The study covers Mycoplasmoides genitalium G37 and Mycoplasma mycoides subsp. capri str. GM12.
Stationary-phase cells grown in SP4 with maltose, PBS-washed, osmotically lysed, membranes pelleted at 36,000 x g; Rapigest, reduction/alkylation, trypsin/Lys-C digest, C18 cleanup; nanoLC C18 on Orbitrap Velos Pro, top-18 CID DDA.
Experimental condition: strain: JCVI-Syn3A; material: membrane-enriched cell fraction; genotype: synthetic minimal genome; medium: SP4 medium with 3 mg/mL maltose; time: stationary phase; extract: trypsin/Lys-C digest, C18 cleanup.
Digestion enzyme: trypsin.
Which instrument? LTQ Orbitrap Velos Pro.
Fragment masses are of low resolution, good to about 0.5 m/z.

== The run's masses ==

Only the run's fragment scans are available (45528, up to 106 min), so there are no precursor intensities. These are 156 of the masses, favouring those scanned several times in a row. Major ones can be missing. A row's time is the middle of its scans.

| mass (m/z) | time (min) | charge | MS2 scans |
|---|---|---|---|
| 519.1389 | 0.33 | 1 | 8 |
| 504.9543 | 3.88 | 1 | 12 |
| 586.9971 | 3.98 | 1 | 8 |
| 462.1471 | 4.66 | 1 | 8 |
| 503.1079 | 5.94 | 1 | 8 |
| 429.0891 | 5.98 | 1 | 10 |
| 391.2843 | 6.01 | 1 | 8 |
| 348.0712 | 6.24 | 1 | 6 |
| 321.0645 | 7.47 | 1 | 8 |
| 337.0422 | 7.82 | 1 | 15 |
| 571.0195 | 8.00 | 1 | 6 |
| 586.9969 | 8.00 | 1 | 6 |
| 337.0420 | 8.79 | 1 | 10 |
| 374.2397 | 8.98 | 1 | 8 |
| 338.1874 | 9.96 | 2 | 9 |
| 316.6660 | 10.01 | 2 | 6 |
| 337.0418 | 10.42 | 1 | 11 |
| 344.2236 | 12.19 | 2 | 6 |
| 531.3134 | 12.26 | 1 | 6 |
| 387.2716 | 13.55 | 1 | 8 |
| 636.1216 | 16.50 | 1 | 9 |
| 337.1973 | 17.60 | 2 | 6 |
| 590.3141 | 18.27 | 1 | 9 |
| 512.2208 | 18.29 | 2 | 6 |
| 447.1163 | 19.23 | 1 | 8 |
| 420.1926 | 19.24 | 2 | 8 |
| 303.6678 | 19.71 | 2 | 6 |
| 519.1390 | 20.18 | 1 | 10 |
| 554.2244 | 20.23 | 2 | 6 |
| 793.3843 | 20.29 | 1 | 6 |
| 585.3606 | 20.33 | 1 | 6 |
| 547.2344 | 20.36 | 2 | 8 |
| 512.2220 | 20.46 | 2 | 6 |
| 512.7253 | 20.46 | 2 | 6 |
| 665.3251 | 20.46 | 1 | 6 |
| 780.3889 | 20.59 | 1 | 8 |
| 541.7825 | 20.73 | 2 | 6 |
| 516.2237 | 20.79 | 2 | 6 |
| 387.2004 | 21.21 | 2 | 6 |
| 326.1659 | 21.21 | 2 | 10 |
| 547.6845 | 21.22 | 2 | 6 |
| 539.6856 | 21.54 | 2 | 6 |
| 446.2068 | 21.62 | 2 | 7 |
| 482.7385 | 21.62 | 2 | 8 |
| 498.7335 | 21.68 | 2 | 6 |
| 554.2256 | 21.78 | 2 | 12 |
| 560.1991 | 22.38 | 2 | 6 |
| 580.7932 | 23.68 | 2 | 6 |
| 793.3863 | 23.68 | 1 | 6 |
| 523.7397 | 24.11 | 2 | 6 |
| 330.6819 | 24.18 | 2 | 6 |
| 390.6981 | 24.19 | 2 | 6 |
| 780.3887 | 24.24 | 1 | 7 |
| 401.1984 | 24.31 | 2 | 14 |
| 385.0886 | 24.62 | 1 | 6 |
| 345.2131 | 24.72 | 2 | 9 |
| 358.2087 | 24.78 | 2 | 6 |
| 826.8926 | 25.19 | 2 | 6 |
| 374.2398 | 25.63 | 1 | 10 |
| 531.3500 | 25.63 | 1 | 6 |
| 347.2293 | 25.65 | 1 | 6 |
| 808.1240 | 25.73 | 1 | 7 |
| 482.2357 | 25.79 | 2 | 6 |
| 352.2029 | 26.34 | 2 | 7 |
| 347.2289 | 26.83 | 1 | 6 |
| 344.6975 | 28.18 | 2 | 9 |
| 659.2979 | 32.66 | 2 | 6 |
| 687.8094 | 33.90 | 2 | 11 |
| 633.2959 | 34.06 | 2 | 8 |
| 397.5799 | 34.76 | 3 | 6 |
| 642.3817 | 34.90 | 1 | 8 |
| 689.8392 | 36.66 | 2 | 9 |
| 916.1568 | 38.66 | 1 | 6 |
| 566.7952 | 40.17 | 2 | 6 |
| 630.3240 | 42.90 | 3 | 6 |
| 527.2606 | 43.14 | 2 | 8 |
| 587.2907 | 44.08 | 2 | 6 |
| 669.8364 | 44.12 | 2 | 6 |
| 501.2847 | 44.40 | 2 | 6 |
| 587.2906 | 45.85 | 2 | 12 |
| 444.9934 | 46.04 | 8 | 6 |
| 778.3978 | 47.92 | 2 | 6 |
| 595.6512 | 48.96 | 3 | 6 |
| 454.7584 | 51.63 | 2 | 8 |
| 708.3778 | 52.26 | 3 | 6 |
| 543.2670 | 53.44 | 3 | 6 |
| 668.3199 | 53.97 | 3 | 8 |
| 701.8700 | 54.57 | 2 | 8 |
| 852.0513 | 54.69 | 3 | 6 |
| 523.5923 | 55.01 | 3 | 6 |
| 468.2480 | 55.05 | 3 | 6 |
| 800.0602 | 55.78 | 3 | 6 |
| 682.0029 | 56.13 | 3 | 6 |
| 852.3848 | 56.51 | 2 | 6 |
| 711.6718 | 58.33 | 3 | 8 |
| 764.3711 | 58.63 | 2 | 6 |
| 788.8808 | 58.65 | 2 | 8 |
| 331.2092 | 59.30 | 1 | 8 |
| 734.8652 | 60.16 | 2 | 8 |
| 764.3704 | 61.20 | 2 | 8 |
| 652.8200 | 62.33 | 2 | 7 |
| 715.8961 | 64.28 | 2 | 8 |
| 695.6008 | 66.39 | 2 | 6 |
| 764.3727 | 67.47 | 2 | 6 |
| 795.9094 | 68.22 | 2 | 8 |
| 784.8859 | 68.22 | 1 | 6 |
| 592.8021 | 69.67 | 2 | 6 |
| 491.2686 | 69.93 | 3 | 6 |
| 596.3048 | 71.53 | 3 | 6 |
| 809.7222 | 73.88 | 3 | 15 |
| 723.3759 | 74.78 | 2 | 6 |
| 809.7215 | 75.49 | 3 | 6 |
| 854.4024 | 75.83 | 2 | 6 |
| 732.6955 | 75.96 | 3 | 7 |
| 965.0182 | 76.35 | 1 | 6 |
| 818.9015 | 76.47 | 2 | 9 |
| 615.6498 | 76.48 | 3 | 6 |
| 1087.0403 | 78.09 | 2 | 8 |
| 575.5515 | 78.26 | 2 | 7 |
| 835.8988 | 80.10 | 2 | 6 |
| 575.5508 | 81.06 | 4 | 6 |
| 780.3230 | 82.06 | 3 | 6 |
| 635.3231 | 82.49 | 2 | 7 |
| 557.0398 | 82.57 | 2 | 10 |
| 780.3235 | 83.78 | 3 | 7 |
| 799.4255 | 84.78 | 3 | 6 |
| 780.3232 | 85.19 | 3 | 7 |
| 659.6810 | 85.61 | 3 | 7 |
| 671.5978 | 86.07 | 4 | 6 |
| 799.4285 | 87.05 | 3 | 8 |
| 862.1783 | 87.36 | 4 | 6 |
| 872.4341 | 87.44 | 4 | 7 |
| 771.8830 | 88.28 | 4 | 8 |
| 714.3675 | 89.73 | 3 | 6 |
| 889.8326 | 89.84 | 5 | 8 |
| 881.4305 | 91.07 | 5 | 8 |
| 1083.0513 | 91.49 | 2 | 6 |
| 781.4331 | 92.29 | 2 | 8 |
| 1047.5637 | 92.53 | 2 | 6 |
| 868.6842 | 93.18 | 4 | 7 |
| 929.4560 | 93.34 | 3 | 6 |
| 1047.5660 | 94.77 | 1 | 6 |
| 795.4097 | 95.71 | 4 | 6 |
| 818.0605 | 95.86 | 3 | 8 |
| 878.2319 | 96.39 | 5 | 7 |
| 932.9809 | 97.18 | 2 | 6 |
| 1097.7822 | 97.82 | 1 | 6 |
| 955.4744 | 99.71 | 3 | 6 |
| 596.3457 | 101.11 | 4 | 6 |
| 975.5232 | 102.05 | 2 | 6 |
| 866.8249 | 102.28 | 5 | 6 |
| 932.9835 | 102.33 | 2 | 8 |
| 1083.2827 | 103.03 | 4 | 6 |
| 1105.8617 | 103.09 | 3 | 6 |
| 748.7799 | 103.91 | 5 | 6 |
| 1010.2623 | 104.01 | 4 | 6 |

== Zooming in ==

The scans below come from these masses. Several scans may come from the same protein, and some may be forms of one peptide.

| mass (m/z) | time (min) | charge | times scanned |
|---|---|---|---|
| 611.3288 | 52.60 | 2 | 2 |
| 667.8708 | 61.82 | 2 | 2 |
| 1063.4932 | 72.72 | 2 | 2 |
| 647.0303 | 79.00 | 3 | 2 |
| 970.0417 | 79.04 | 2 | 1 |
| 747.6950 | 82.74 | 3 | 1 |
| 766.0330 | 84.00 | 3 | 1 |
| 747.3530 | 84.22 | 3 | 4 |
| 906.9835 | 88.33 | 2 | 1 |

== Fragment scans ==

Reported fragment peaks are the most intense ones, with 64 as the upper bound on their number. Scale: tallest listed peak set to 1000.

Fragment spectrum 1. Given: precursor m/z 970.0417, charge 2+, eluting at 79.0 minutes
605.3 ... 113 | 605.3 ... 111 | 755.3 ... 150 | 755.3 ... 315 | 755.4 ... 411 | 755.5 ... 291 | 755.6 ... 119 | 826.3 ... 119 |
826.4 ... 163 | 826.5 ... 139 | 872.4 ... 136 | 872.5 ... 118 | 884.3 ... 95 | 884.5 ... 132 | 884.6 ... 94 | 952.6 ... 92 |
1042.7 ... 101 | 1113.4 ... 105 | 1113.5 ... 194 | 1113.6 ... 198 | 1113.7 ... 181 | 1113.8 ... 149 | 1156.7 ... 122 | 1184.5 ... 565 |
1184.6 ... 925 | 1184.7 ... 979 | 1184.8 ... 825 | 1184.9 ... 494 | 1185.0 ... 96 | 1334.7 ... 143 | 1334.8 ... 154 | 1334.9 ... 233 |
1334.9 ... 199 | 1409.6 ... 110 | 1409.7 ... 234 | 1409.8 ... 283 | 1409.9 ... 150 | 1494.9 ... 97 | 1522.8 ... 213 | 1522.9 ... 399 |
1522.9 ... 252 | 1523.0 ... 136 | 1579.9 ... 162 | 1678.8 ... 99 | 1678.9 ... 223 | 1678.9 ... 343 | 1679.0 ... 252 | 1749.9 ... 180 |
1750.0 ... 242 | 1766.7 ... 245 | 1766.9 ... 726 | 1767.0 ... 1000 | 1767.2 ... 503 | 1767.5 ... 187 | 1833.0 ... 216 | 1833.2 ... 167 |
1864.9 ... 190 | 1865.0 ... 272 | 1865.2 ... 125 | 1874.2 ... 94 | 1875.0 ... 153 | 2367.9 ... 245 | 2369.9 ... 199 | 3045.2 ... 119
Ranked matches: {"[Carbamidomethyl]-DYLRPAVGLAAPQIGVNK": 0.65, "D[Carbamidomethyl]YLRPAVGLAAPQIGVNK": 0.20}
Positional isomers that this scan does not fully resolve.
Annotation, taking the likeliest candidate:
605.3 ... 113 [b4] | 605.3 ... 111 [?] | 755.3 ... 150 [?] | 755.3 ... 315 [?] | 755.4 ... 411 [y7] | 755.5 ... 291 [?] | 755.6 ... 119 [?] | 826.3 ... 119 [?] |
826.4 ... 163 [y8] | 826.5 ... 139 [?] | 872.4 ... 136 [b7] | 872.5 ... 118 [?] | 884.3 ... 95 [?] | 884.5 ... 132 [y17++] | 884.6 ... 94 [?] | 952.6 ... 92 [?] |
1042.7 ... 101 [b9] | 1113.4 ... 105 [?] | 1113.5 ... 194 [?] | 1113.6 ... 198 [b10] | 1113.7 ... 181 [?] | 1113.8 ... 149 [?] | 1156.7 ... 122 [a11] | 1184.5 ... 565 [?] |
1184.6 ... 925 [?] | 1184.7 ... 979 [b11] | 1184.8 ... 825 [?] | 1184.9 ... 494 [?] | 1185.0 ... 96 [?] | 1334.7 ... 143 [?] | 1334.8 ... 154 [?] | 1334.9 ... 233 [y14] |
1334.9 ... 199 [?] | 1409.6 ... 110 [?] | 1409.7 ... 234 [?] | 1409.8 ... 283 [b13] | 1409.9 ... 150 [?] | 1494.9 ... 97 [a14] | 1522.8 ... 213 [?] | 1522.9 ... 399 [b14] |
1522.9 ... 252 [?] | 1523.0 ... 136 [?] | 1579.9 ... 162 [b15] | 1678.8 ... 99 [?] | 1678.9 ... 223 [?] | 1678.9 ... 343 [b16] | 1679.0 ... 252 [?] | 1749.9 ... 180 [?] |
1750.0 ... 242 [y17-NH3] | 1766.7 ... 245 [?] | 1766.9 ... 726 [?] | 1767.0 ... 1000 [y17] | 1767.2 ... 503 [?] | 1767.5 ... 187 [?] | 1833.0 ... 216 [?] | 1833.2 ... 167 [?] |
1864.9 ... 190 [?] | 1865.0 ... 272 [?] | 1865.2 ... 125 [?] | 1874.2 ... 94 [?] | 1875.0 ... 153 [?] | 2367.9 ... 245 [?] | 2369.9 ... 199 [?] | 3045.2 ... 119 [?]

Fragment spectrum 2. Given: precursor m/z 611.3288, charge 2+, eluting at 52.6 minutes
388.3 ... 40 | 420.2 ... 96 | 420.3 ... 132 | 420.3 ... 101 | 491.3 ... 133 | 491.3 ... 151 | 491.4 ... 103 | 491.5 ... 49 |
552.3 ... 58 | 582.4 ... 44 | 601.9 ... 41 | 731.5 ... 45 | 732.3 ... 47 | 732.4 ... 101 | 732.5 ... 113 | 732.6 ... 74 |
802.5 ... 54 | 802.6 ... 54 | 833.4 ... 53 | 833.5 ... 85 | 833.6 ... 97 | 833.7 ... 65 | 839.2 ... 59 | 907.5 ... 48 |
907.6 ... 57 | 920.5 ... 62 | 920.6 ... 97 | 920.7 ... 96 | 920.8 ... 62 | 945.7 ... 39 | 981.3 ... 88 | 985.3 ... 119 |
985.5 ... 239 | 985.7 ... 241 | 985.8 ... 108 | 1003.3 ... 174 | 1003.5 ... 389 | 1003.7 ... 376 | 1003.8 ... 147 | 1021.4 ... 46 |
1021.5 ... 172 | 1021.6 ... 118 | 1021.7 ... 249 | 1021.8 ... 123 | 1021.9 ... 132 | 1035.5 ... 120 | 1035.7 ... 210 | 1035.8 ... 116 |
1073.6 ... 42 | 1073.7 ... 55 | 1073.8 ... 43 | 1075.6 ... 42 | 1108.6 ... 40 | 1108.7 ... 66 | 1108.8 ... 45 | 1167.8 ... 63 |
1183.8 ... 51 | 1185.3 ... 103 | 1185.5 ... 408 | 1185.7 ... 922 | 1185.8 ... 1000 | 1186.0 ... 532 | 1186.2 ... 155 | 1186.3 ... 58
Ranked matches: {"ISTSTQIAC[Carbamidomethyl]LK": 0.90}
Annotation:
388.3 ... 40 [?] | 420.2 ... 96 [?] | 420.3 ... 132 [y3] | 420.3 ... 101 [?] | 491.3 ... 133 [?] | 491.3 ... 151 [y4] | 491.4 ... 103 [?] | 491.5 ... 49 [?] |
552.3 ... 58 [?] | 582.4 ... 44 [?] | 601.9 ... 41 [?] | 731.5 ... 45 [b7] | 732.3 ... 47 [?] | 732.4 ... 101 [?] | 732.5 ... 113 [y6] | 732.6 ... 74 [?] |
802.5 ... 54 [b8] | 802.6 ... 54 [?] | 833.4 ... 53 [?] | 833.5 ... 85 [?] | 833.6 ... 97 [y7] | 833.7 ... 65 [?] | 839.2 ... 59 [?] | 907.5 ... 48 [?] |
907.6 ... 57 [?] | 920.5 ... 62 [?] | 920.6 ... 97 [y8] | 920.7 ... 96 [?] | 920.8 ... 62 [?] | 945.7 ... 39 [?] | 981.3 ... 88 [?] | 985.3 ... 119 [?] |
985.5 ... 239 [?] | 985.7 ... 241 [?] | 985.8 ... 108 [?] | 1003.3 ... 174 [?] | 1003.5 ... 389 [?] | 1003.7 ... 376 [?] | 1003.8 ... 147 [?] | 1021.4 ... 46 [?] |
1021.5 ... 172 [?] | 1021.6 ... 118 [?] | 1021.7 ... 249 [y9] | 1021.8 ... 123 [?] | 1021.9 ... 132 [?] | 1035.5 ... 120 [?] | 1035.7 ... 210 [?] | 1035.8 ... 116 [?] |
1073.6 ... 42 [?] | 1073.7 ... 55 [?] | 1073.8 ... 43 [?] | 1075.6 ... 42 [b10] | 1108.6 ... 40 [?] | 1108.7 ... 66 [y10] | 1108.8 ... 45 [?] | 1167.8 ... 63 [?] |
1183.8 ... 51 [?] | 1185.3 ... 103 [?] | 1185.5 ... 408 [?] | 1185.7 ... 922 [?] | 1185.8 ... 1000 [?] | 1186.0 ... 532 [?] | 1186.2 ... 155 [?] | 1186.3 ... 58 [?]

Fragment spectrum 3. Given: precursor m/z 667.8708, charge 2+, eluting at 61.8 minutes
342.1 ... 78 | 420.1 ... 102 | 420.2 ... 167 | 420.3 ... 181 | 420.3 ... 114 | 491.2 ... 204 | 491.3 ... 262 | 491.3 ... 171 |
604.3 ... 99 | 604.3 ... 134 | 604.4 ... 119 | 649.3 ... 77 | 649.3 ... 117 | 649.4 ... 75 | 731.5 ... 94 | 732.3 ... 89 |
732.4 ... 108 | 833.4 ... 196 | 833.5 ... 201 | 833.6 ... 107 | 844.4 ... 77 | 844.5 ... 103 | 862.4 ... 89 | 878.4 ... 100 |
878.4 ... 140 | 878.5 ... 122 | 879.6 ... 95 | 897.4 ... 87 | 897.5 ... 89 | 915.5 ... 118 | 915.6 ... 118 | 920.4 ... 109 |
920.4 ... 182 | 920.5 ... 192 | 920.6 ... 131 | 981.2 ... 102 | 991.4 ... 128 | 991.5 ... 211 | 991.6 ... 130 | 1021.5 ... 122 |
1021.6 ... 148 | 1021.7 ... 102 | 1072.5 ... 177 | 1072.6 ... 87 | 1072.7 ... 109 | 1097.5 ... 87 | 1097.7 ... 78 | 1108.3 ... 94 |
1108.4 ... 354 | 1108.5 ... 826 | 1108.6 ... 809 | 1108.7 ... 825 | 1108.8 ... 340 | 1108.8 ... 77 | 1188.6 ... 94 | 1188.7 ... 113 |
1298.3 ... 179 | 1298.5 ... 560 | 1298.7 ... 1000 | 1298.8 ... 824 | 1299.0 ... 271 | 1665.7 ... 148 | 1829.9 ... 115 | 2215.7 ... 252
Against scan 2, the neutral mass is about 113.08 Da heavier. Shared peaks include that scan's y3, y4, y6, y7, y8, y9 and y10. Moved by the same mass: that scan's b7 to 844.5 (b8 here), b8 to 915.6 (b9 here), b10 to 1188.7 (b11 here).
Ranked matches: {"LISTSTQIAC[Carbamidomethyl]LK": 0.90}
Annotation:
342.1 ... 78 [?] | 420.1 ... 102 [?] | 420.2 ... 167 [?] | 420.3 ... 181 [y3] | 420.3 ... 114 [?] | 491.2 ... 204 [?] | 491.3 ... 262 [y4] | 491.3 ... 171 [?] |
604.3 ... 99 [?] | 604.3 ... 134 [y5] | 604.4 ... 119 [?] | 649.3 ... 77 [?] | 649.3 ... 117 [?] | 649.4 ... 75 [?] | 731.5 ... 94 [b7] | 732.3 ... 89 [?] |
732.4 ... 108 [y6] | 833.4 ... 196 [?] | 833.5 ... 201 [y7] | 833.6 ... 107 [?] | 844.4 ... 77 [?] | 844.5 ... 103 [b8] | 862.4 ... 89 [?] | 878.4 ... 100 [?] |
878.4 ... 140 [?] | 878.5 ... 122 [?] | 879.6 ... 95 [?] | 897.4 ... 87 [?] | 897.5 ... 89 [b9-H2O] | 915.5 ... 118 [?] | 915.6 ... 118 [b9] | 920.4 ... 109 [?] |
920.4 ... 182 [?] | 920.5 ... 192 [y8] | 920.6 ... 131 [?] | 981.2 ... 102 [?] | 991.4 ... 128 [?] | 991.5 ... 211 [?] | 991.6 ... 130 [?] | 1021.5 ... 122 [?] |
1021.6 ... 148 [y9] | 1021.7 ... 102 [?] | 1072.5 ... 177 [?] | 1072.6 ... 87 [?] | 1072.7 ... 109 [?] | 1097.5 ... 87 [?] | 1097.7 ... 78 [?] | 1108.3 ... 94 [?] |
1108.4 ... 354 [?] | 1108.5 ... 826 [y10] | 1108.6 ... 809 [?] | 1108.7 ... 825 [?] | 1108.8 ... 340 [?] | 1108.8 ... 77 [?] | 1188.6 ... 94 [?] | 1188.7 ... 113 [b11] |
1298.3 ... 179 [?] | 1298.5 ... 560 [?] | 1298.7 ... 1000 [?] | 1298.8 ... 824 [?] | 1299.0 ... 271 [?] | 1665.7 ... 148 [?] | 1829.9 ... 115 [?] | 2215.7 ... 252 [?]

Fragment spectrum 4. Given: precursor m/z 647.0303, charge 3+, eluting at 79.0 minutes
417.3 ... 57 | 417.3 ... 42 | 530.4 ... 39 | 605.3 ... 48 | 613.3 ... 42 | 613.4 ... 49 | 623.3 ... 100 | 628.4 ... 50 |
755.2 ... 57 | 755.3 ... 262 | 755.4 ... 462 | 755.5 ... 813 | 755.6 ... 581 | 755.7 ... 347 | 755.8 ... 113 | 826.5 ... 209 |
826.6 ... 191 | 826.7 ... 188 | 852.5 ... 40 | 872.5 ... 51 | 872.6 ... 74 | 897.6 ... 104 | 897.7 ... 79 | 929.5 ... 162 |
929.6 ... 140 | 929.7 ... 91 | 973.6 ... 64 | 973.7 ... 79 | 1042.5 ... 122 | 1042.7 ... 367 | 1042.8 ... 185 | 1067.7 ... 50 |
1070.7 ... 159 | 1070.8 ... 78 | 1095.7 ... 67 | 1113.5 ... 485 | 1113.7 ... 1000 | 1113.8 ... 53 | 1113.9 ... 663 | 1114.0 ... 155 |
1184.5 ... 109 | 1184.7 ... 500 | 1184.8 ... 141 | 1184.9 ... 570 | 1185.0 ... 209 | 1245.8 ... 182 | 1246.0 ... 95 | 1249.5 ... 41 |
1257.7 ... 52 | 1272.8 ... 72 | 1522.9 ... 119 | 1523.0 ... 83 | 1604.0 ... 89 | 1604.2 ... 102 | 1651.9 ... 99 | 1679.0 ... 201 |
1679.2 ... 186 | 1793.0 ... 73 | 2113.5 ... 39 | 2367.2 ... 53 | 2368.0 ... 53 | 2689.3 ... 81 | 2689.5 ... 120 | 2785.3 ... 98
Ranked matches: {"[Carbamidomethyl]-DYLRPAVGLAAPQIGVNK": 0.60, "D[Carbamidomethyl]YLRPAVGLAAPQIGVNK": 0.05, "something unlisted": 0.35}
Positional isomers that this scan does not fully resolve.
Annotation, taking the likeliest candidate:
417.3 ... 57 [y4] | 417.3 ... 42 [?] | 530.4 ... 39 [y5] | 605.3 ... 48 [b4] | 613.3 ... 42 [?] | 613.4 ... 49 [?] | 623.3 ... 100 [?] | 628.4 ... 50 [?] |
755.2 ... 57 [?] | 755.3 ... 262 [?] | 755.4 ... 462 [?] | 755.5 ... 813 [y7] | 755.6 ... 581 [?] | 755.7 ... 347 [?] | 755.8 ... 113 [?] | 826.5 ... 209 [y8] |
826.6 ... 191 [?] | 826.7 ... 188 [?] | 852.5 ... 40 [?] | 872.5 ... 51 [?] | 872.6 ... 74 [b7] | 897.6 ... 104 [y9] | 897.7 ... 79 [?] | 929.5 ... 162 [b8] |
929.6 ... 140 [?] | 929.7 ... 91 [?] | 973.6 ... 64 [?] | 973.7 ... 79 [?] | 1042.5 ... 122 [?] | 1042.7 ... 367 [b9] | 1042.8 ... 185 [?] | 1067.7 ... 50 [y11] |
1070.7 ... 159 [?] | 1070.8 ... 78 [?] | 1095.7 ... 67 [b10-H2O] | 1113.5 ... 485 [?] | 1113.7 ... 1000 [b10] | 1113.8 ... 53 [?] | 1113.9 ... 663 [?] | 1114.0 ... 155 [?] |
1184.5 ... 109 [?] | 1184.7 ... 500 [?] | 1184.8 ... 141 [?] | 1184.9 ... 570 [b11] | 1185.0 ... 209 [?] | 1245.8 ... 182 [?] | 1246.0 ... 95 [?] | 1249.5 ... 41 [?] |
1257.7 ... 52 [?] | 1272.8 ... 72 [?] | 1522.9 ... 119 [b14] | 1523.0 ... 83 [?] | 1604.0 ... 89 [?] | 1604.2 ... 102 [y16] | 1651.9 ... 99 [?] | 1679.0 ... 201 [b16] |
1679.2 ... 186 [?] | 1793.0 ... 73 [b17] | 2113.5 ... 39 [?] | 2367.2 ... 53 [?] | 2368.0 ... 53 [?] | 2689.3 ... 81 [?] | 2689.5 ... 120 [?] | 2785.3 ... 98 [?]

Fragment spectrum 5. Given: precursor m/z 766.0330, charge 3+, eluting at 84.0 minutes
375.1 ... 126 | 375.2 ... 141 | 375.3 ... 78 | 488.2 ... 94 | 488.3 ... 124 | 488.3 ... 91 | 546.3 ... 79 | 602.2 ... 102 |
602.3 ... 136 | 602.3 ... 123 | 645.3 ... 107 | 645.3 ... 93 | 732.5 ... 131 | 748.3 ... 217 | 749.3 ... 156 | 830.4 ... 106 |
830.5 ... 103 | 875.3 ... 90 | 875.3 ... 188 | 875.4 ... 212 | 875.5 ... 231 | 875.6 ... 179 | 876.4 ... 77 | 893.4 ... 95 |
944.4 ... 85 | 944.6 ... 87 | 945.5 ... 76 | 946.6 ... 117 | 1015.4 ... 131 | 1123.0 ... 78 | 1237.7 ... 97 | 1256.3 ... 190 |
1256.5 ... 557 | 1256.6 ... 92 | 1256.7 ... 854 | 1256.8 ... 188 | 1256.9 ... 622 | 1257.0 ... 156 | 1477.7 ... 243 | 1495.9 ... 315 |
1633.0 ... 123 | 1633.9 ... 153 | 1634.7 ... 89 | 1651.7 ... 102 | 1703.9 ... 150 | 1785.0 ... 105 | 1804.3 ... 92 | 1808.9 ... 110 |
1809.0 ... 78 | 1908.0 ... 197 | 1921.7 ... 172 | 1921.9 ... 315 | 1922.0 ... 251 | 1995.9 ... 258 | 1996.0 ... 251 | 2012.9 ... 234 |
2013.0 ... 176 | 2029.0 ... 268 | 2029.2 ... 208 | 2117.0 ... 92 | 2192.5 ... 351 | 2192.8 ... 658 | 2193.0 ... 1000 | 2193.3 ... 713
Ranked matches: {"[Carbamidomethyl]-LIDFVTFSQDENNNNINNK": 0.30, "LID[Carbamidomethyl]FVTFSQDENNNNINNK": 0.05, "something unlisted": 0.65}
Positional isomers that this scan does not fully resolve.
Annotation, taking the likeliest candidate:
375.1 ... 126 [?] | 375.2 ... 141 [y3] | 375.3 ... 78 [?] | 488.2 ... 94 [?] | 488.3 ... 124 [y4] | 488.3 ... 91 [?] | 546.3 ... 79 [b4] | 602.2 ... 102 [?] |
602.3 ... 136 [y5] | 602.3 ... 123 [?] | 645.3 ... 107 [b5] | 645.3 ... 93 [?] | 732.5 ... 131 [?] | 748.3 ... 217 [?] | 749.3 ... 156 [?] | 830.4 ... 106 [y7] |
830.5 ... 103 [?] | 875.3 ... 90 [?] | 875.3 ... 188 [?] | 875.4 ... 212 [?] | 875.5 ... 231 [b7-H2O] | 875.6 ... 179 [?] | 876.4 ... 77 [?] | 893.4 ... 95 [b7] |
944.4 ... 85 [?] | 944.6 ... 87 [y8] | 945.5 ... 76 [?] | 946.6 ... 117 [?] | 1015.4 ... 131 [?] | 1123.0 ... 78 [?] | 1237.7 ... 97 [?] | 1256.3 ... 190 [?] |
1256.5 ... 557 [?] | 1256.6 ... 92 [?] | 1256.7 ... 854 [?] | 1256.8 ... 188 [?] | 1256.9 ... 622 [?] | 1257.0 ... 156 [?] | 1477.7 ... 243 [?] | 1495.9 ... 315 [?] |
1633.0 ... 123 [?] | 1633.9 ... 153 [?] | 1634.7 ... 89 [?] | 1651.7 ... 102 [y14] | 1703.9 ... 150 [?] | 1785.0 ... 105 [?] | 1804.3 ... 92 [?] | 1808.9 ... 110 [b15] |
1809.0 ... 78 [?] | 1908.0 ... 197 [?] | 1921.7 ... 172 [?] | 1921.9 ... 315 [b16] | 1922.0 ... 251 [?] | 1995.9 ... 258 [y17-NH3] | 1996.0 ... 251 [?] | 2012.9 ... 234 [y17] |
2013.0 ... 176 [?] | 2029.0 ... 268 [?] | 2029.2 ... 208 [?] | 2117.0 ... 92 [?] | 2192.5 ... 351 [?] | 2192.8 ... 658 [?] | 2193.0 ... 1000 [?] | 2193.3 ... 713 [?]

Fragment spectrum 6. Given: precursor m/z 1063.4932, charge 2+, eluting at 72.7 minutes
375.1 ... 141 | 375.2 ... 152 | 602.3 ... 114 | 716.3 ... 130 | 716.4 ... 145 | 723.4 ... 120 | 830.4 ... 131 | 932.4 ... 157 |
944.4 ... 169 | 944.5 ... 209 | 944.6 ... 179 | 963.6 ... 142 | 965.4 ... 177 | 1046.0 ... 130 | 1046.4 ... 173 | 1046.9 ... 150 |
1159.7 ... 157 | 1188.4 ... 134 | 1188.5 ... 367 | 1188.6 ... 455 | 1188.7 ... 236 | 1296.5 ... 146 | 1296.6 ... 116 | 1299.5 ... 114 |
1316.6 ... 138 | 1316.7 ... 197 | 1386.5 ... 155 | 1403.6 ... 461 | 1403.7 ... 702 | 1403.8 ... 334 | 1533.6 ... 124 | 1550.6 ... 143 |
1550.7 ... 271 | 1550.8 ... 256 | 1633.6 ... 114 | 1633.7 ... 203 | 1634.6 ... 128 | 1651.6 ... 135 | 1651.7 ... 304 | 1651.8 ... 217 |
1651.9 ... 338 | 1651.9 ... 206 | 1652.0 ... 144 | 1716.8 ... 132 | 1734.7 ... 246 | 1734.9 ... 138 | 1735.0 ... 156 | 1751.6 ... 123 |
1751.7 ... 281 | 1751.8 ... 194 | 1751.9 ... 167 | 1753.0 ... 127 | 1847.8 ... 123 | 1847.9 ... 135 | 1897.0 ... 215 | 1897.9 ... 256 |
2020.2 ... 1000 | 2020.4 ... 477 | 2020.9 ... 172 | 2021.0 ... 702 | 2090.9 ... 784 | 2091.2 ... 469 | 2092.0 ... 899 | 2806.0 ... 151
Ranked matches: {"IDFVTFSQDENNNNINNK": 0.99}
Annotation:
375.1 ... 141 [?] | 375.2 ... 152 [y3] | 602.3 ... 114 [y5] | 716.3 ... 130 [?] | 716.4 ... 145 [y6] | 723.4 ... 120 [b6] | 830.4 ... 131 [y7] | 932.4 ... 157 [?] |
944.4 ... 169 [?] | 944.5 ... 209 [y8] | 944.6 ... 179 [?] | 963.6 ... 142 [?] | 965.4 ... 177 [?] | 1046.0 ... 130 [?] | 1046.4 ... 173 [?] | 1046.9 ... 150 [?] |
1159.7 ... 157 [?] | 1188.4 ... 134 [?] | 1188.5 ... 367 [?] | 1188.6 ... 455 [y10] | 1188.7 ... 236 [?] | 1296.5 ... 146 [b11] | 1296.6 ... 116 [?] | 1299.5 ... 114 [y11-NH3] |
1316.6 ... 138 [?] | 1316.7 ... 197 [y11] | 1386.5 ... 155 [y12-NH3] | 1403.6 ... 461 [?] | 1403.7 ... 702 [y12] | 1403.8 ... 334 [?] | 1533.6 ... 124 [y13-NH3] | 1550.6 ... 143 [?] |
1550.7 ... 271 [y13] | 1550.8 ... 256 [?] | 1633.6 ... 114 [?] | 1633.7 ... 203 [y14-H2O] | 1634.6 ... 128 [y14-H2O isotope] | 1651.6 ... 135 [?] | 1651.7 ... 304 [?] | 1651.8 ... 217 [?] |
1651.9 ... 338 [y14] | 1651.9 ... 206 [?] | 1652.0 ... 144 [?] | 1716.8 ... 132 [?] | 1734.7 ... 246 [b15-NH3] | 1734.9 ... 138 [?] | 1735.0 ... 156 [?] | 1751.6 ... 123 [?] |
1751.7 ... 281 [b15] | 1751.8 ... 194 [?] | 1751.9 ... 167 [?] | 1753.0 ... 127 [?] | 1847.8 ... 123 [?] | 1847.9 ... 135 [b16-H2O] | 1897.0 ... 215 [?] | 1897.9 ... 256 [?] |
2020.2 ... 1000 [?] | 2020.4 ... 477 [?] | 2020.9 ... 172 [?] | 2021.0 ... 702 [?] | 2090.9 ... 784 [?] | 2091.2 ... 469 [?] | 2092.0 ... 899 [?] | 2806.0 ... 151 [?]

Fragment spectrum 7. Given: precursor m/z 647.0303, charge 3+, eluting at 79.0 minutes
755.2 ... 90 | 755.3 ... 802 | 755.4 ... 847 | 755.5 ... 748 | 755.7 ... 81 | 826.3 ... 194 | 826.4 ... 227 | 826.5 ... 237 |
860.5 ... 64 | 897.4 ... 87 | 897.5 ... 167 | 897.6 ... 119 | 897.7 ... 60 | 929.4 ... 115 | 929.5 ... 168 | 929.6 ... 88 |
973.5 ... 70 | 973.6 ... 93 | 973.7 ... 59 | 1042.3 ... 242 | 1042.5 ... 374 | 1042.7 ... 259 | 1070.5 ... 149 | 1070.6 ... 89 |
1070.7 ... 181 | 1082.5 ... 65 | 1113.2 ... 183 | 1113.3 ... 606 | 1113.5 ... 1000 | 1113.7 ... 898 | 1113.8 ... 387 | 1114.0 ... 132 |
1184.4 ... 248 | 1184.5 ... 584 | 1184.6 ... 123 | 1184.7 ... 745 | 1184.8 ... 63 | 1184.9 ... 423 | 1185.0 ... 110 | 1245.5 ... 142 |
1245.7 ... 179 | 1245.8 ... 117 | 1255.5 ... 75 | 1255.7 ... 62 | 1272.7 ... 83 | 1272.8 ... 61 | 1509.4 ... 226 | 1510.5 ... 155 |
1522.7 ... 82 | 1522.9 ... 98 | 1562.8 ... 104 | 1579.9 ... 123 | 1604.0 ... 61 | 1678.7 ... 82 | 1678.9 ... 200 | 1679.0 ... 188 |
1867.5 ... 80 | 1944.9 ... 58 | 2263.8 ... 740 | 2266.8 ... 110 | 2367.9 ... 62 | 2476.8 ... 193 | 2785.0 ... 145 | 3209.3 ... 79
Ranked matches: {"[Carbamidomethyl]-DYLRPAVGLAAPQIGVNK": 0.55, "D[Carbamidomethyl]YLRPAVGLAAPQIGVNK": 0.05, "something unlisted": 0.40}
Positional isomers that this scan does not fully resolve.
Annotation, taking the likeliest candidate:
755.2 ... 90 [?] | 755.3 ... 802 [?] | 755.4 ... 847 [y7] | 755.5 ... 748 [?] | 755.7 ... 81 [?] | 826.3 ... 194 [?] | 826.4 ... 227 [?] | 826.5 ... 237 [y8] |
860.5 ... 64 [?] | 897.4 ... 87 [?] | 897.5 ... 167 [y9] | 897.6 ... 119 [?] | 897.7 ... 60 [?] | 929.4 ... 115 [?] | 929.5 ... 168 [b8] | 929.6 ... 88 [?] |
973.5 ... 70 [?] | 973.6 ... 93 [?] | 973.7 ... 59 [?] | 1042.3 ... 242 [?] | 1042.5 ... 374 [b9] | 1042.7 ... 259 [?] | 1070.5 ... 149 [?] | 1070.6 ... 89 [?] |
1070.7 ... 181 [?] | 1082.5 ... 65 [?] | 1113.2 ... 183 [?] | 1113.3 ... 606 [?] | 1113.5 ... 1000 [b10] | 1113.7 ... 898 [?] | 1113.8 ... 387 [?] | 1114.0 ... 132 [?] |
1184.4 ... 248 [?] | 1184.5 ... 584 [?] | 1184.6 ... 123 [?] | 1184.7 ... 745 [b11] | 1184.8 ... 63 [?] | 1184.9 ... 423 [?] | 1185.0 ... 110 [?] | 1245.5 ... 142 [?] |
1245.7 ... 179 [?] | 1245.8 ... 117 [?] | 1255.5 ... 75 [?] | 1255.7 ... 62 [?] | 1272.7 ... 83 [?] | 1272.8 ... 61 [?] | 1509.4 ... 226 [?] | 1510.5 ... 155 [?] |
1522.7 ... 82 [?] | 1522.9 ... 98 [b14] | 1562.8 ... 104 [b15-NH3] | 1579.9 ... 123 [b15] | 1604.0 ... 61 [y16] | 1678.7 ... 82 [?] | 1678.9 ... 200 [b16] | 1679.0 ... 188 [?] |
1867.5 ... 80 [?] | 1944.9 ... 58 [?] | 2263.8 ... 740 [?] | 2266.8 ... 110 [?] | 2367.9 ... 62 [?] | 2476.8 ... 193 [?] | 2785.0 ... 145 [?] | 3209.3 ... 79 [?]

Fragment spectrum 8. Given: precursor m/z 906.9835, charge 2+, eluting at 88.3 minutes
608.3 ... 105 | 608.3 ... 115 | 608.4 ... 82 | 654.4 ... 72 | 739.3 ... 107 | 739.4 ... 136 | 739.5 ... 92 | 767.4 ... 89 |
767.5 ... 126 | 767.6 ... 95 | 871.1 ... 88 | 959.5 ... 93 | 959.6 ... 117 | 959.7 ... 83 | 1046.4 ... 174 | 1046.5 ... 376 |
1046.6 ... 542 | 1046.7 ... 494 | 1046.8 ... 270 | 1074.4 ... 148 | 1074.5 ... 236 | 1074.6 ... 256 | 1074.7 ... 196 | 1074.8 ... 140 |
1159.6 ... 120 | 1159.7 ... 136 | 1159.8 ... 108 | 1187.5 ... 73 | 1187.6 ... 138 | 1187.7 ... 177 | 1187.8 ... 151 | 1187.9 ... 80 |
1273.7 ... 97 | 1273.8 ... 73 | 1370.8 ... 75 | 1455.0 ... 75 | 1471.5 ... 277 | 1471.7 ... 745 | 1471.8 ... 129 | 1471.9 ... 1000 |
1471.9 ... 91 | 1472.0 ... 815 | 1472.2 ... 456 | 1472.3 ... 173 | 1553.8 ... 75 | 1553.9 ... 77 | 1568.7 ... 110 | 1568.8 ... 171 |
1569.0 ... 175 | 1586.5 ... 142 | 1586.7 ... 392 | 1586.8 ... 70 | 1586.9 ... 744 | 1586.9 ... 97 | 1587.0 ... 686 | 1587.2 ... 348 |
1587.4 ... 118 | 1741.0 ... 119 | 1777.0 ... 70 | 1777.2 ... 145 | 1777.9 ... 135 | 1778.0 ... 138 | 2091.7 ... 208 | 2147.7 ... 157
Ranked matches: {"IIDPTNLSNN[Deamidated]EELVLK": 0.45, "IIDPTNLSN[Deamidated]NEELVLK": 0.40, "something unlisted": 0.15}
Positional isomers that this scan does not fully resolve.
Annotation, taking the likeliest candidate:
608.3 ... 105 [?] | 608.3 ... 115 [?] | 608.4 ... 82 [?] | 654.4 ... 72 [b6] | 739.3 ... 107 [?] | 739.4 ... 136 [a7] | 739.5 ... 92 [?] | 767.4 ... 89 [?] |
767.5 ... 126 [b7] | 767.6 ... 95 [?] | 871.1 ... 88 [?] | 959.5 ... 93 [?] | 959.6 ... 117 [y8] | 959.7 ... 83 [?] | 1046.4 ... 174 [?] | 1046.5 ... 376 [?] |
1046.6 ... 542 [y9] | 1046.7 ... 494 [?] | 1046.8 ... 270 [?] | 1074.4 ... 148 [?] | 1074.5 ... 236 [?] | 1074.6 ... 256 [?] | 1074.7 ... 196 [?] | 1074.8 ... 140 [?] |
1159.6 ... 120 [?] | 1159.7 ... 136 [y10] | 1159.8 ... 108 [?] | 1187.5 ... 73 [?] | 1187.6 ... 138 [?] | 1187.7 ... 177 [?] | 1187.8 ... 151 [?] | 1187.9 ... 80 [?] |
1273.7 ... 97 [y11] | 1273.8 ... 73 [?] | 1370.8 ... 75 [?] | 1455.0 ... 75 [?] | 1471.5 ... 277 [?] | 1471.7 ... 745 [?] | 1471.8 ... 129 [?] | 1471.9 ... 1000 [y13] |
1471.9 ... 91 [?] | 1472.0 ... 815 [?] | 1472.2 ... 456 [?] | 1472.3 ... 173 [?] | 1553.8 ... 75 [?] | 1553.9 ... 77 [b14] | 1568.7 ... 110 [?] | 1568.8 ... 171 [y14-H2O] |
1569.0 ... 175 [?] | 1586.5 ... 142 [?] | 1586.7 ... 392 [?] | 1586.8 ... 70 [?] | 1586.9 ... 744 [y14] | 1586.9 ... 97 [?] | 1587.0 ... 686 [?] | 1587.2 ... 348 [?] |
1587.4 ... 118 [?] | 1741.0 ... 119 [?] | 1777.0 ... 70 [?] | 1777.2 ... 145 [?] | 1777.9 ... 135 [?] | 1778.0 ... 138 [?] | 2091.7 ... 208 [?] | 2147.7 ... 157 [?]

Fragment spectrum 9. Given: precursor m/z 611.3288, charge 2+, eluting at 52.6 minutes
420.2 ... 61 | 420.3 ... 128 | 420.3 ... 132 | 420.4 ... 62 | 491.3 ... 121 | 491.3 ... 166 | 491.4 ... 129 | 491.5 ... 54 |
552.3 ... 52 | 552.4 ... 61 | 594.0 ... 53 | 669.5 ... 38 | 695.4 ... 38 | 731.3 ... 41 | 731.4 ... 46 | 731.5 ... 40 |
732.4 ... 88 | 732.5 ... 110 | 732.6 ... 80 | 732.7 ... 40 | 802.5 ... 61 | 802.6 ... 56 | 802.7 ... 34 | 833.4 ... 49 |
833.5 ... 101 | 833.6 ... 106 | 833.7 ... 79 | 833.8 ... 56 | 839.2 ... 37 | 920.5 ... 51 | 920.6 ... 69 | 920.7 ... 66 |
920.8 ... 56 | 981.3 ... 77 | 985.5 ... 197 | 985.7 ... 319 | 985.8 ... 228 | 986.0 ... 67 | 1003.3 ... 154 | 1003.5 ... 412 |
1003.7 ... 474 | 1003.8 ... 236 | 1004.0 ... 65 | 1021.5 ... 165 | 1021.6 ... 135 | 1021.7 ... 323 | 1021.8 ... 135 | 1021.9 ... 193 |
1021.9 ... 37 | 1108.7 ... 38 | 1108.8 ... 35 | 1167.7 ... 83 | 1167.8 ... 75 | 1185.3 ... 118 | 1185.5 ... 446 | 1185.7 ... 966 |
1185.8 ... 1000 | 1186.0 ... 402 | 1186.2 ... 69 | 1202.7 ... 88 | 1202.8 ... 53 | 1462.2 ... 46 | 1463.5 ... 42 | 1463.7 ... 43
The same precursor as scan 2 and at about the same time. Shared peaks include scan 2's b8, y3, y4, y6, y7, y8, y9 and y10.
Ranked matches: {"ISTSTQIAC[Carbamidomethyl]LK": 0.90}
Annotation:
420.2 ... 61 [?] | 420.3 ... 128 [?] | 420.3 ... 132 [y3] | 420.4 ... 62 [?] | 491.3 ... 121 [?] | 491.3 ... 166 [y4] | 491.4 ... 129 [?] | 491.5 ... 54 [?] |
552.3 ... 52 [?] | 552.4 ... 61 [?] | 594.0 ... 53 [?] | 669.5 ... 38 [?] | 695.4 ... 38 [?] | 731.3 ... 41 [?] | 731.4 ... 46 [b7] | 731.5 ... 40 [?] |
732.4 ... 88 [?] | 732.5 ... 110 [y6] | 732.6 ... 80 [?] | 732.7 ... 40 [?] | 802.5 ... 61 [b8] | 802.6 ... 56 [?] | 802.7 ... 34 [?] | 833.4 ... 49 [?] |
833.5 ... 101 [?] | 833.6 ... 106 [y7] | 833.7 ... 79 [?] | 833.8 ... 56 [?] | 839.2 ... 37 [?] | 920.5 ... 51 [?] | 920.6 ... 69 [y8] | 920.7 ... 66 [?] |
920.8 ... 56 [?] | 981.3 ... 77 [?] | 985.5 ... 197 [?] | 985.7 ... 319 [?] | 985.8 ... 228 [?] | 986.0 ... 67 [?] | 1003.3 ... 154 [?] | 1003.5 ... 412 [?] |
1003.7 ... 474 [?] | 1003.8 ... 236 [?] | 1004.0 ... 65 [?] | 1021.5 ... 165 [?] | 1021.6 ... 135 [?] | 1021.7 ... 323 [y9] | 1021.8 ... 135 [?] | 1021.9 ... 193 [?] |
1021.9 ... 37 [?] | 1108.7 ... 38 [y10] | 1108.8 ... 35 [?] | 1167.7 ... 83 [?] | 1167.8 ... 75 [?] | 1185.3 ... 118 [?] | 1185.5 ... 446 [?] | 1185.7 ... 966 [?] |
1185.8 ... 1000 [?] | 1186.0 ... 402 [?] | 1186.2 ... 69 [?] | 1202.7 ... 88 [?] | 1202.8 ... 53 [?] | 1462.2 ... 46 [?] | 1463.5 ... 42 [?] | 1463.7 ... 43 [?]

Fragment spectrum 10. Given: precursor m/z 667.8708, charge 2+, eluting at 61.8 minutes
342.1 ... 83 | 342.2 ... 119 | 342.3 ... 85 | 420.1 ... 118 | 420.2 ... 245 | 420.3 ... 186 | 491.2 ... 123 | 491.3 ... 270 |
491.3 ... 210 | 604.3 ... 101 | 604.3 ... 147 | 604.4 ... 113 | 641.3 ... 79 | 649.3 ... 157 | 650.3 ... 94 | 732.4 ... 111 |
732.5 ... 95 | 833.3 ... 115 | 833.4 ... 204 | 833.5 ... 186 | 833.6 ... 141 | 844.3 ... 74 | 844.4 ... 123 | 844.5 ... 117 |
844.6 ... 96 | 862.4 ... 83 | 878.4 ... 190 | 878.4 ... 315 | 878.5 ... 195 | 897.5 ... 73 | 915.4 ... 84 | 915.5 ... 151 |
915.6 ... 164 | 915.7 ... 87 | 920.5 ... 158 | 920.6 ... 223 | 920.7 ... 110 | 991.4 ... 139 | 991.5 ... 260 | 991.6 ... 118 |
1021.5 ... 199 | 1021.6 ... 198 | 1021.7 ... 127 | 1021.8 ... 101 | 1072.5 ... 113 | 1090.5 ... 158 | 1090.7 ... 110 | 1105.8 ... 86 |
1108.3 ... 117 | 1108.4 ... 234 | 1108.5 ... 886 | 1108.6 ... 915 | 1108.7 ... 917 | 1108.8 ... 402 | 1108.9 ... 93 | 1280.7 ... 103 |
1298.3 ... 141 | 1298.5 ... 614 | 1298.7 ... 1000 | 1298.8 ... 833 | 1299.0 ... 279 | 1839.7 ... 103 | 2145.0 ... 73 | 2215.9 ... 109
The same precursor as scan 3 and at about the same time. The peaks in common include that scan's y3, y4, y5, y6, y7, y8, y9 and y10.
Ranked matches: {"LISTSTQIAC[Carbamidomethyl]LK": 0.90}
Annotation:
342.1 ... 83 [?] | 342.2 ... 119 [?] | 342.3 ... 85 [?] | 420.1 ... 118 [?] | 420.2 ... 245 [y3] | 420.3 ... 186 [?] | 491.2 ... 123 [?] | 491.3 ... 270 [y4] |
491.3 ... 210 [?] | 604.3 ... 101 [?] | 604.3 ... 147 [y5] | 604.4 ... 113 [?] | 641.3 ... 79 [?] | 649.3 ... 157 [?] | 650.3 ... 94 [?] | 732.4 ... 111 [y6] |
732.5 ... 95 [?] | 833.3 ... 115 [?] | 833.4 ... 204 [y7] | 833.5 ... 186 [?] | 833.6 ... 141 [?] | 844.3 ... 74 [?] | 844.4 ... 123 [b8] | 844.5 ... 117 [?] |
844.6 ... 96 [?] | 862.4 ... 83 [?] | 878.4 ... 190 [?] | 878.4 ... 315 [?] | 878.5 ... 195 [?] | 897.5 ... 73 [b9-H2O] | 915.4 ... 84 [?] | 915.5 ... 151 [?] |
915.6 ... 164 [b9] | 915.7 ... 87 [?] | 920.5 ... 158 [?] | 920.6 ... 223 [y8] | 920.7 ... 110 [?] | 991.4 ... 139 [?] | 991.5 ... 260 [?] | 991.6 ... 118 [?] |
1021.5 ... 199 [y9] | 1021.6 ... 198 [?] | 1021.7 ... 127 [?] | 1021.8 ... 101 [?] | 1072.5 ... 113 [?] | 1090.5 ... 158 [y10-H2O] | 1090.7 ... 110 [?] | 1105.8 ... 86 [?] |
1108.3 ... 117 [?] | 1108.4 ... 234 [?] | 1108.5 ... 886 [?] | 1108.6 ... 915 [?] | 1108.7 ... 917 [y10] | 1108.8 ... 402 [?] | 1108.9 ... 93 [?] | 1280.7 ... 103 [?] |
1298.3 ... 141 [?] | 1298.5 ... 614 [?] | 1298.7 ... 1000 [?] | 1298.8 ... 833 [?] | 1299.0 ... 279 [?] | 1839.7 ... 103 [?] | 2145.0 ... 73 [?] | 2215.9 ... 109 [?]

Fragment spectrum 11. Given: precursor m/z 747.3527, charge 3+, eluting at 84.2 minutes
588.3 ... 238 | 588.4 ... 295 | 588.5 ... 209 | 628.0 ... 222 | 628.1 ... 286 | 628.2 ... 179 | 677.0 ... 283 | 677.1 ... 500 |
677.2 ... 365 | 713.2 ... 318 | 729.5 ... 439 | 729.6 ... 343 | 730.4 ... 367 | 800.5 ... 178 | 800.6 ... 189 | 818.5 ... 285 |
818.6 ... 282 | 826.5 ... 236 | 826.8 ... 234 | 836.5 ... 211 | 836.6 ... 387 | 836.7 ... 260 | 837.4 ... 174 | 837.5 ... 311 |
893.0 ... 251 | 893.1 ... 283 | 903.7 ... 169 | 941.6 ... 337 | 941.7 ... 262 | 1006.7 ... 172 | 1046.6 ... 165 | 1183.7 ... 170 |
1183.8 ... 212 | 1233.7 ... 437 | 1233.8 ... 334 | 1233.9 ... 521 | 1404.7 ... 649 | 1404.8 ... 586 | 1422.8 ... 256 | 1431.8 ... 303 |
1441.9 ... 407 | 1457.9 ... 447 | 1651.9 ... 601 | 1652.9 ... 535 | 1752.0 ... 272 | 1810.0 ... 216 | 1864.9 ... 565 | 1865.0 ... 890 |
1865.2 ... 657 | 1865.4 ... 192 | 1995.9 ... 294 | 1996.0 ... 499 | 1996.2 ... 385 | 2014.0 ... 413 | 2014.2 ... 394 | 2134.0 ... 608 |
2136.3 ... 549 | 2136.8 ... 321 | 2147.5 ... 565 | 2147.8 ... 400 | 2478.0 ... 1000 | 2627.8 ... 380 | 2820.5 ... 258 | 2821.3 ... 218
Ranked matches: not identified

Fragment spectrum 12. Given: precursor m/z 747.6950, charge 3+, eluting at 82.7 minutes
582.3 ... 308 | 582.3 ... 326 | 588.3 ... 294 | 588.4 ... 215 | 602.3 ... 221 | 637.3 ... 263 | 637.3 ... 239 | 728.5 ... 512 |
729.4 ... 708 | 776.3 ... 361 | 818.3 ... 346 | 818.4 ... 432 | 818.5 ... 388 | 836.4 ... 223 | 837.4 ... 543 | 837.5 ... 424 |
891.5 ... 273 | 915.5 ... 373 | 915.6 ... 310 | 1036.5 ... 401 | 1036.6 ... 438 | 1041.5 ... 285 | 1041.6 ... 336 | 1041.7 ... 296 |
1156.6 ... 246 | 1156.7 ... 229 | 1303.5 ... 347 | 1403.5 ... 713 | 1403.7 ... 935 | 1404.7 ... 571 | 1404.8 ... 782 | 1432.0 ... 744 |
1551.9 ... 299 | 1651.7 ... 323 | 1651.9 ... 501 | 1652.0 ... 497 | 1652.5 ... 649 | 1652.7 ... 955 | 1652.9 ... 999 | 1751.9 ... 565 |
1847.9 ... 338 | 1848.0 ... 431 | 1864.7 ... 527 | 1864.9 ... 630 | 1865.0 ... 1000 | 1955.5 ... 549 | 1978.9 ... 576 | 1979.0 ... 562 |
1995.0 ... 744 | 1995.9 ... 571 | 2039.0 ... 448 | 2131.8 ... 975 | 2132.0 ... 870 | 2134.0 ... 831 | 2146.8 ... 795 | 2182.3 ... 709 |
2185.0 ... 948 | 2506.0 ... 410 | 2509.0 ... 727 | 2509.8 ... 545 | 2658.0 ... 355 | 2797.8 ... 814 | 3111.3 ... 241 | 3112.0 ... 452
Ranked matches: {"LIDFVTFSQDENNNNINNK picked at isotope +2": 0.45, "something unlisted": 0.55}
Annotation:
582.3 ... 308 [?] | 582.3 ... 326 [?] | 588.3 ... 294 [b5] | 588.4 ... 215 [?] | 602.3 ... 221 [y5] | 637.3 ... 263 [?] | 637.3 ... 239 [?] | 728.5 ... 512 [?] |
729.4 ... 708 [?] | 776.3 ... 361 [?] | 818.3 ... 346 [?] | 818.4 ... 432 [?] | 818.5 ... 388 [b7-H2O] | 836.4 ... 223 [b7] | 837.4 ... 543 [?] | 837.5 ... 424 [?] |
891.5 ... 273 [?] | 915.5 ... 373 [?] | 915.6 ... 310 [?] | 1036.5 ... 401 [?] | 1036.6 ... 438 [?] | 1041.5 ... 285 [?] | 1041.6 ... 336 [?] | 1041.7 ... 296 [?] |
1156.6 ... 246 [?] | 1156.7 ... 229 [?] | 1303.5 ... 347 [?] | 1403.5 ... 713 [?] | 1403.7 ... 935 [y12] | 1404.7 ... 571 [y12 isotope] | 1404.8 ... 782 [?] | 1432.0 ... 744 [?] |
1551.9 ... 299 [?] | 1651.7 ... 323 [?] | 1651.9 ... 501 [y14] | 1652.0 ... 497 [?] | 1652.5 ... 649 [?] | 1652.7 ... 955 [?] | 1652.9 ... 999 [?] | 1751.9 ... 565 [b15] |
1847.9 ... 338 [?] | 1848.0 ... 431 [?] | 1864.7 ... 527 [?] | 1864.9 ... 630 [?] | 1865.0 ... 1000 [b16] | 1955.5 ... 549 [?] | 1978.9 ... 576 [b17] | 1979.0 ... 562 [?] |
1995.0 ... 744 [?] | 1995.9 ... 571 [?] | 2039.0 ... 448 [?] | 2131.8 ... 975 [?] | 2132.0 ... 870 [?] | 2134.0 ... 831 [?] | 2146.8 ... 795 [?] | 2182.3 ... 709 [?] |
2185.0 ... 948 [?] | 2506.0 ... 410 [?] | 2509.0 ... 727 [?] | 2509.8 ... 545 [?] | 2658.0 ... 355 [?] | 2797.8 ... 814 [?] | 3111.3 ... 241 [?] | 3112.0 ... 452 [?]

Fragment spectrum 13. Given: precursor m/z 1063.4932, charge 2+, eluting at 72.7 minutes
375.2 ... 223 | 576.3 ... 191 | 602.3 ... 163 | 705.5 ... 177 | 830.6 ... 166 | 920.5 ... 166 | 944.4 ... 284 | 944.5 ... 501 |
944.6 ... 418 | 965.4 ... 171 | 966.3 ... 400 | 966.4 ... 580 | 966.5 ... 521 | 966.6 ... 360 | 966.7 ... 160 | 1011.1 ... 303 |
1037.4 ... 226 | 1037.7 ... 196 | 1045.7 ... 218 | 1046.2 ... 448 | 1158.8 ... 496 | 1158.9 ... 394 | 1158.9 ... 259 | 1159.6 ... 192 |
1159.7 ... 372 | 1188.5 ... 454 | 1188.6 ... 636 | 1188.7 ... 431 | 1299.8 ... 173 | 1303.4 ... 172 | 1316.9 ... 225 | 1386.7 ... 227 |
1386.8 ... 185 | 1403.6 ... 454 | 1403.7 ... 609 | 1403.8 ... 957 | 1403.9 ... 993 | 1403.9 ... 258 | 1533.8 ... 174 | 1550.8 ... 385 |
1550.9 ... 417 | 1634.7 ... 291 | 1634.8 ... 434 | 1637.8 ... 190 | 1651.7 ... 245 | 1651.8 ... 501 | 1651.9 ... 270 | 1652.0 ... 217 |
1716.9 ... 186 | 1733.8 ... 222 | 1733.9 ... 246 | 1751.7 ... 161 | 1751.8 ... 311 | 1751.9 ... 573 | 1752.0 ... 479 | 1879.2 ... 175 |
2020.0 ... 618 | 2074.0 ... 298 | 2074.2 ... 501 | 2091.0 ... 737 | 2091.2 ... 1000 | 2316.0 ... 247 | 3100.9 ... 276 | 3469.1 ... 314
Same precursor as scan 6 and at about the same time. Recurring here: that scan's y5, y7, y8, y10, y11, y12, y13 and y14.
Ranked matches: {"IDFVTFSQDENNNNINNK": 0.90}
Annotation:
375.2 ... 223 [y3] | 576.3 ... 191 [b5] | 602.3 ... 163 [y5] | 705.5 ... 177 [b6-H2O] | 830.6 ... 166 [y7] | 920.5 ... 166 [b8-H2O] | 944.4 ... 284 [?] | 944.5 ... 501 [y8] |
944.6 ... 418 [?] | 965.4 ... 171 [?] | 966.3 ... 400 [?] | 966.4 ... 580 [?] | 966.5 ... 521 [?] | 966.6 ... 360 [?] | 966.7 ... 160 [?] | 1011.1 ... 303 [?] |
1037.4 ... 226 [?] | 1037.7 ... 196 [?] | 1045.7 ... 218 [?] | 1046.2 ... 448 [?] | 1158.8 ... 496 [?] | 1158.9 ... 394 [?] | 1158.9 ... 259 [?] | 1159.6 ... 192 [?] |
1159.7 ... 372 [?] | 1188.5 ... 454 [?] | 1188.6 ... 636 [y10] | 1188.7 ... 431 [?] | 1299.8 ... 173 [y11-NH3] | 1303.4 ... 172 [?] | 1316.9 ... 225 [y11] | 1386.7 ... 227 [y12-NH3] |
1386.8 ... 185 [?] | 1403.6 ... 454 [?] | 1403.7 ... 609 [?] | 1403.8 ... 957 [?] | 1403.9 ... 993 [y12] | 1403.9 ... 258 [?] | 1533.8 ... 174 [y13-NH3] | 1550.8 ... 385 [?] |
1550.9 ... 417 [y13] | 1634.7 ... 291 [?] | 1634.8 ... 434 [y14-NH3] | 1637.8 ... 190 [?] | 1651.7 ... 245 [?] | 1651.8 ... 501 [y14] | 1651.9 ... 270 [?] | 1652.0 ... 217 [?] |
1716.9 ... 186 [?] | 1733.8 ... 222 [b15-H2O or y15-NH3] | 1733.9 ... 246 [?] | 1751.7 ... 161 [?] | 1751.8 ... 311 [?] | 1751.9 ... 573 [b15] | 1752.0 ... 479 [?] | 1879.2 ... 175 [?] |
2020.0 ... 618 [?] | 2074.0 ... 298 [?] | 2074.2 ... 501 [?] | 2091.0 ... 737 [?] | 2091.2 ... 1000 [?] | 2316.0 ... 247 [?] | 3100.9 ... 276 [?] | 3469.1 ... 314 [?]

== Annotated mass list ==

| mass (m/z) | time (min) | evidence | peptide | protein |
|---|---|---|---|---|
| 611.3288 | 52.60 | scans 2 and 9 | ISTSTQIAC[Carbamidomethyl]LK | def |
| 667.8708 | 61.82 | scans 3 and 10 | LISTSTQIAC[Carbamidomethyl]LK | def |
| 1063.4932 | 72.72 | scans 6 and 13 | IDFVTFSQDENNNNINNK | def |
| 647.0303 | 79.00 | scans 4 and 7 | [Carbamidomethyl]-DYLRPAVGLAAPQIGVNK (uncertain) | def, if the peptide is right |
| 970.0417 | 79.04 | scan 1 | [Carbamidomethyl]-DYLRPAVGLAAPQIGVNK (site uncertain) | def |
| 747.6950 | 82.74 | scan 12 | LIDFVTFSQDENNNNINNK picked at isotope +2 (only a guess) | def, if the peptide is right |
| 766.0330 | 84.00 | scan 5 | [Carbamidomethyl]-LIDFVTFSQDENNNNINNK (only a guess) | def, if the peptide is right |
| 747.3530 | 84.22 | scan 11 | unknown | - |
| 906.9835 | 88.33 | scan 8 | IIDPTNLSNN[Deamidated]EELVLK (site uncertain) | def |

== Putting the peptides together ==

- Scans 1, 2, 3, 6, 8, 9, 10 and 13: 5 peptides of Peptide deformylase (def, A0AAE2JTC8, Mycoplasma mycoides). These scans cover residues 33-48, 51-86 and 110-121 of its 200 residues. Scans 4, 5, 7 and 12 may belong here too.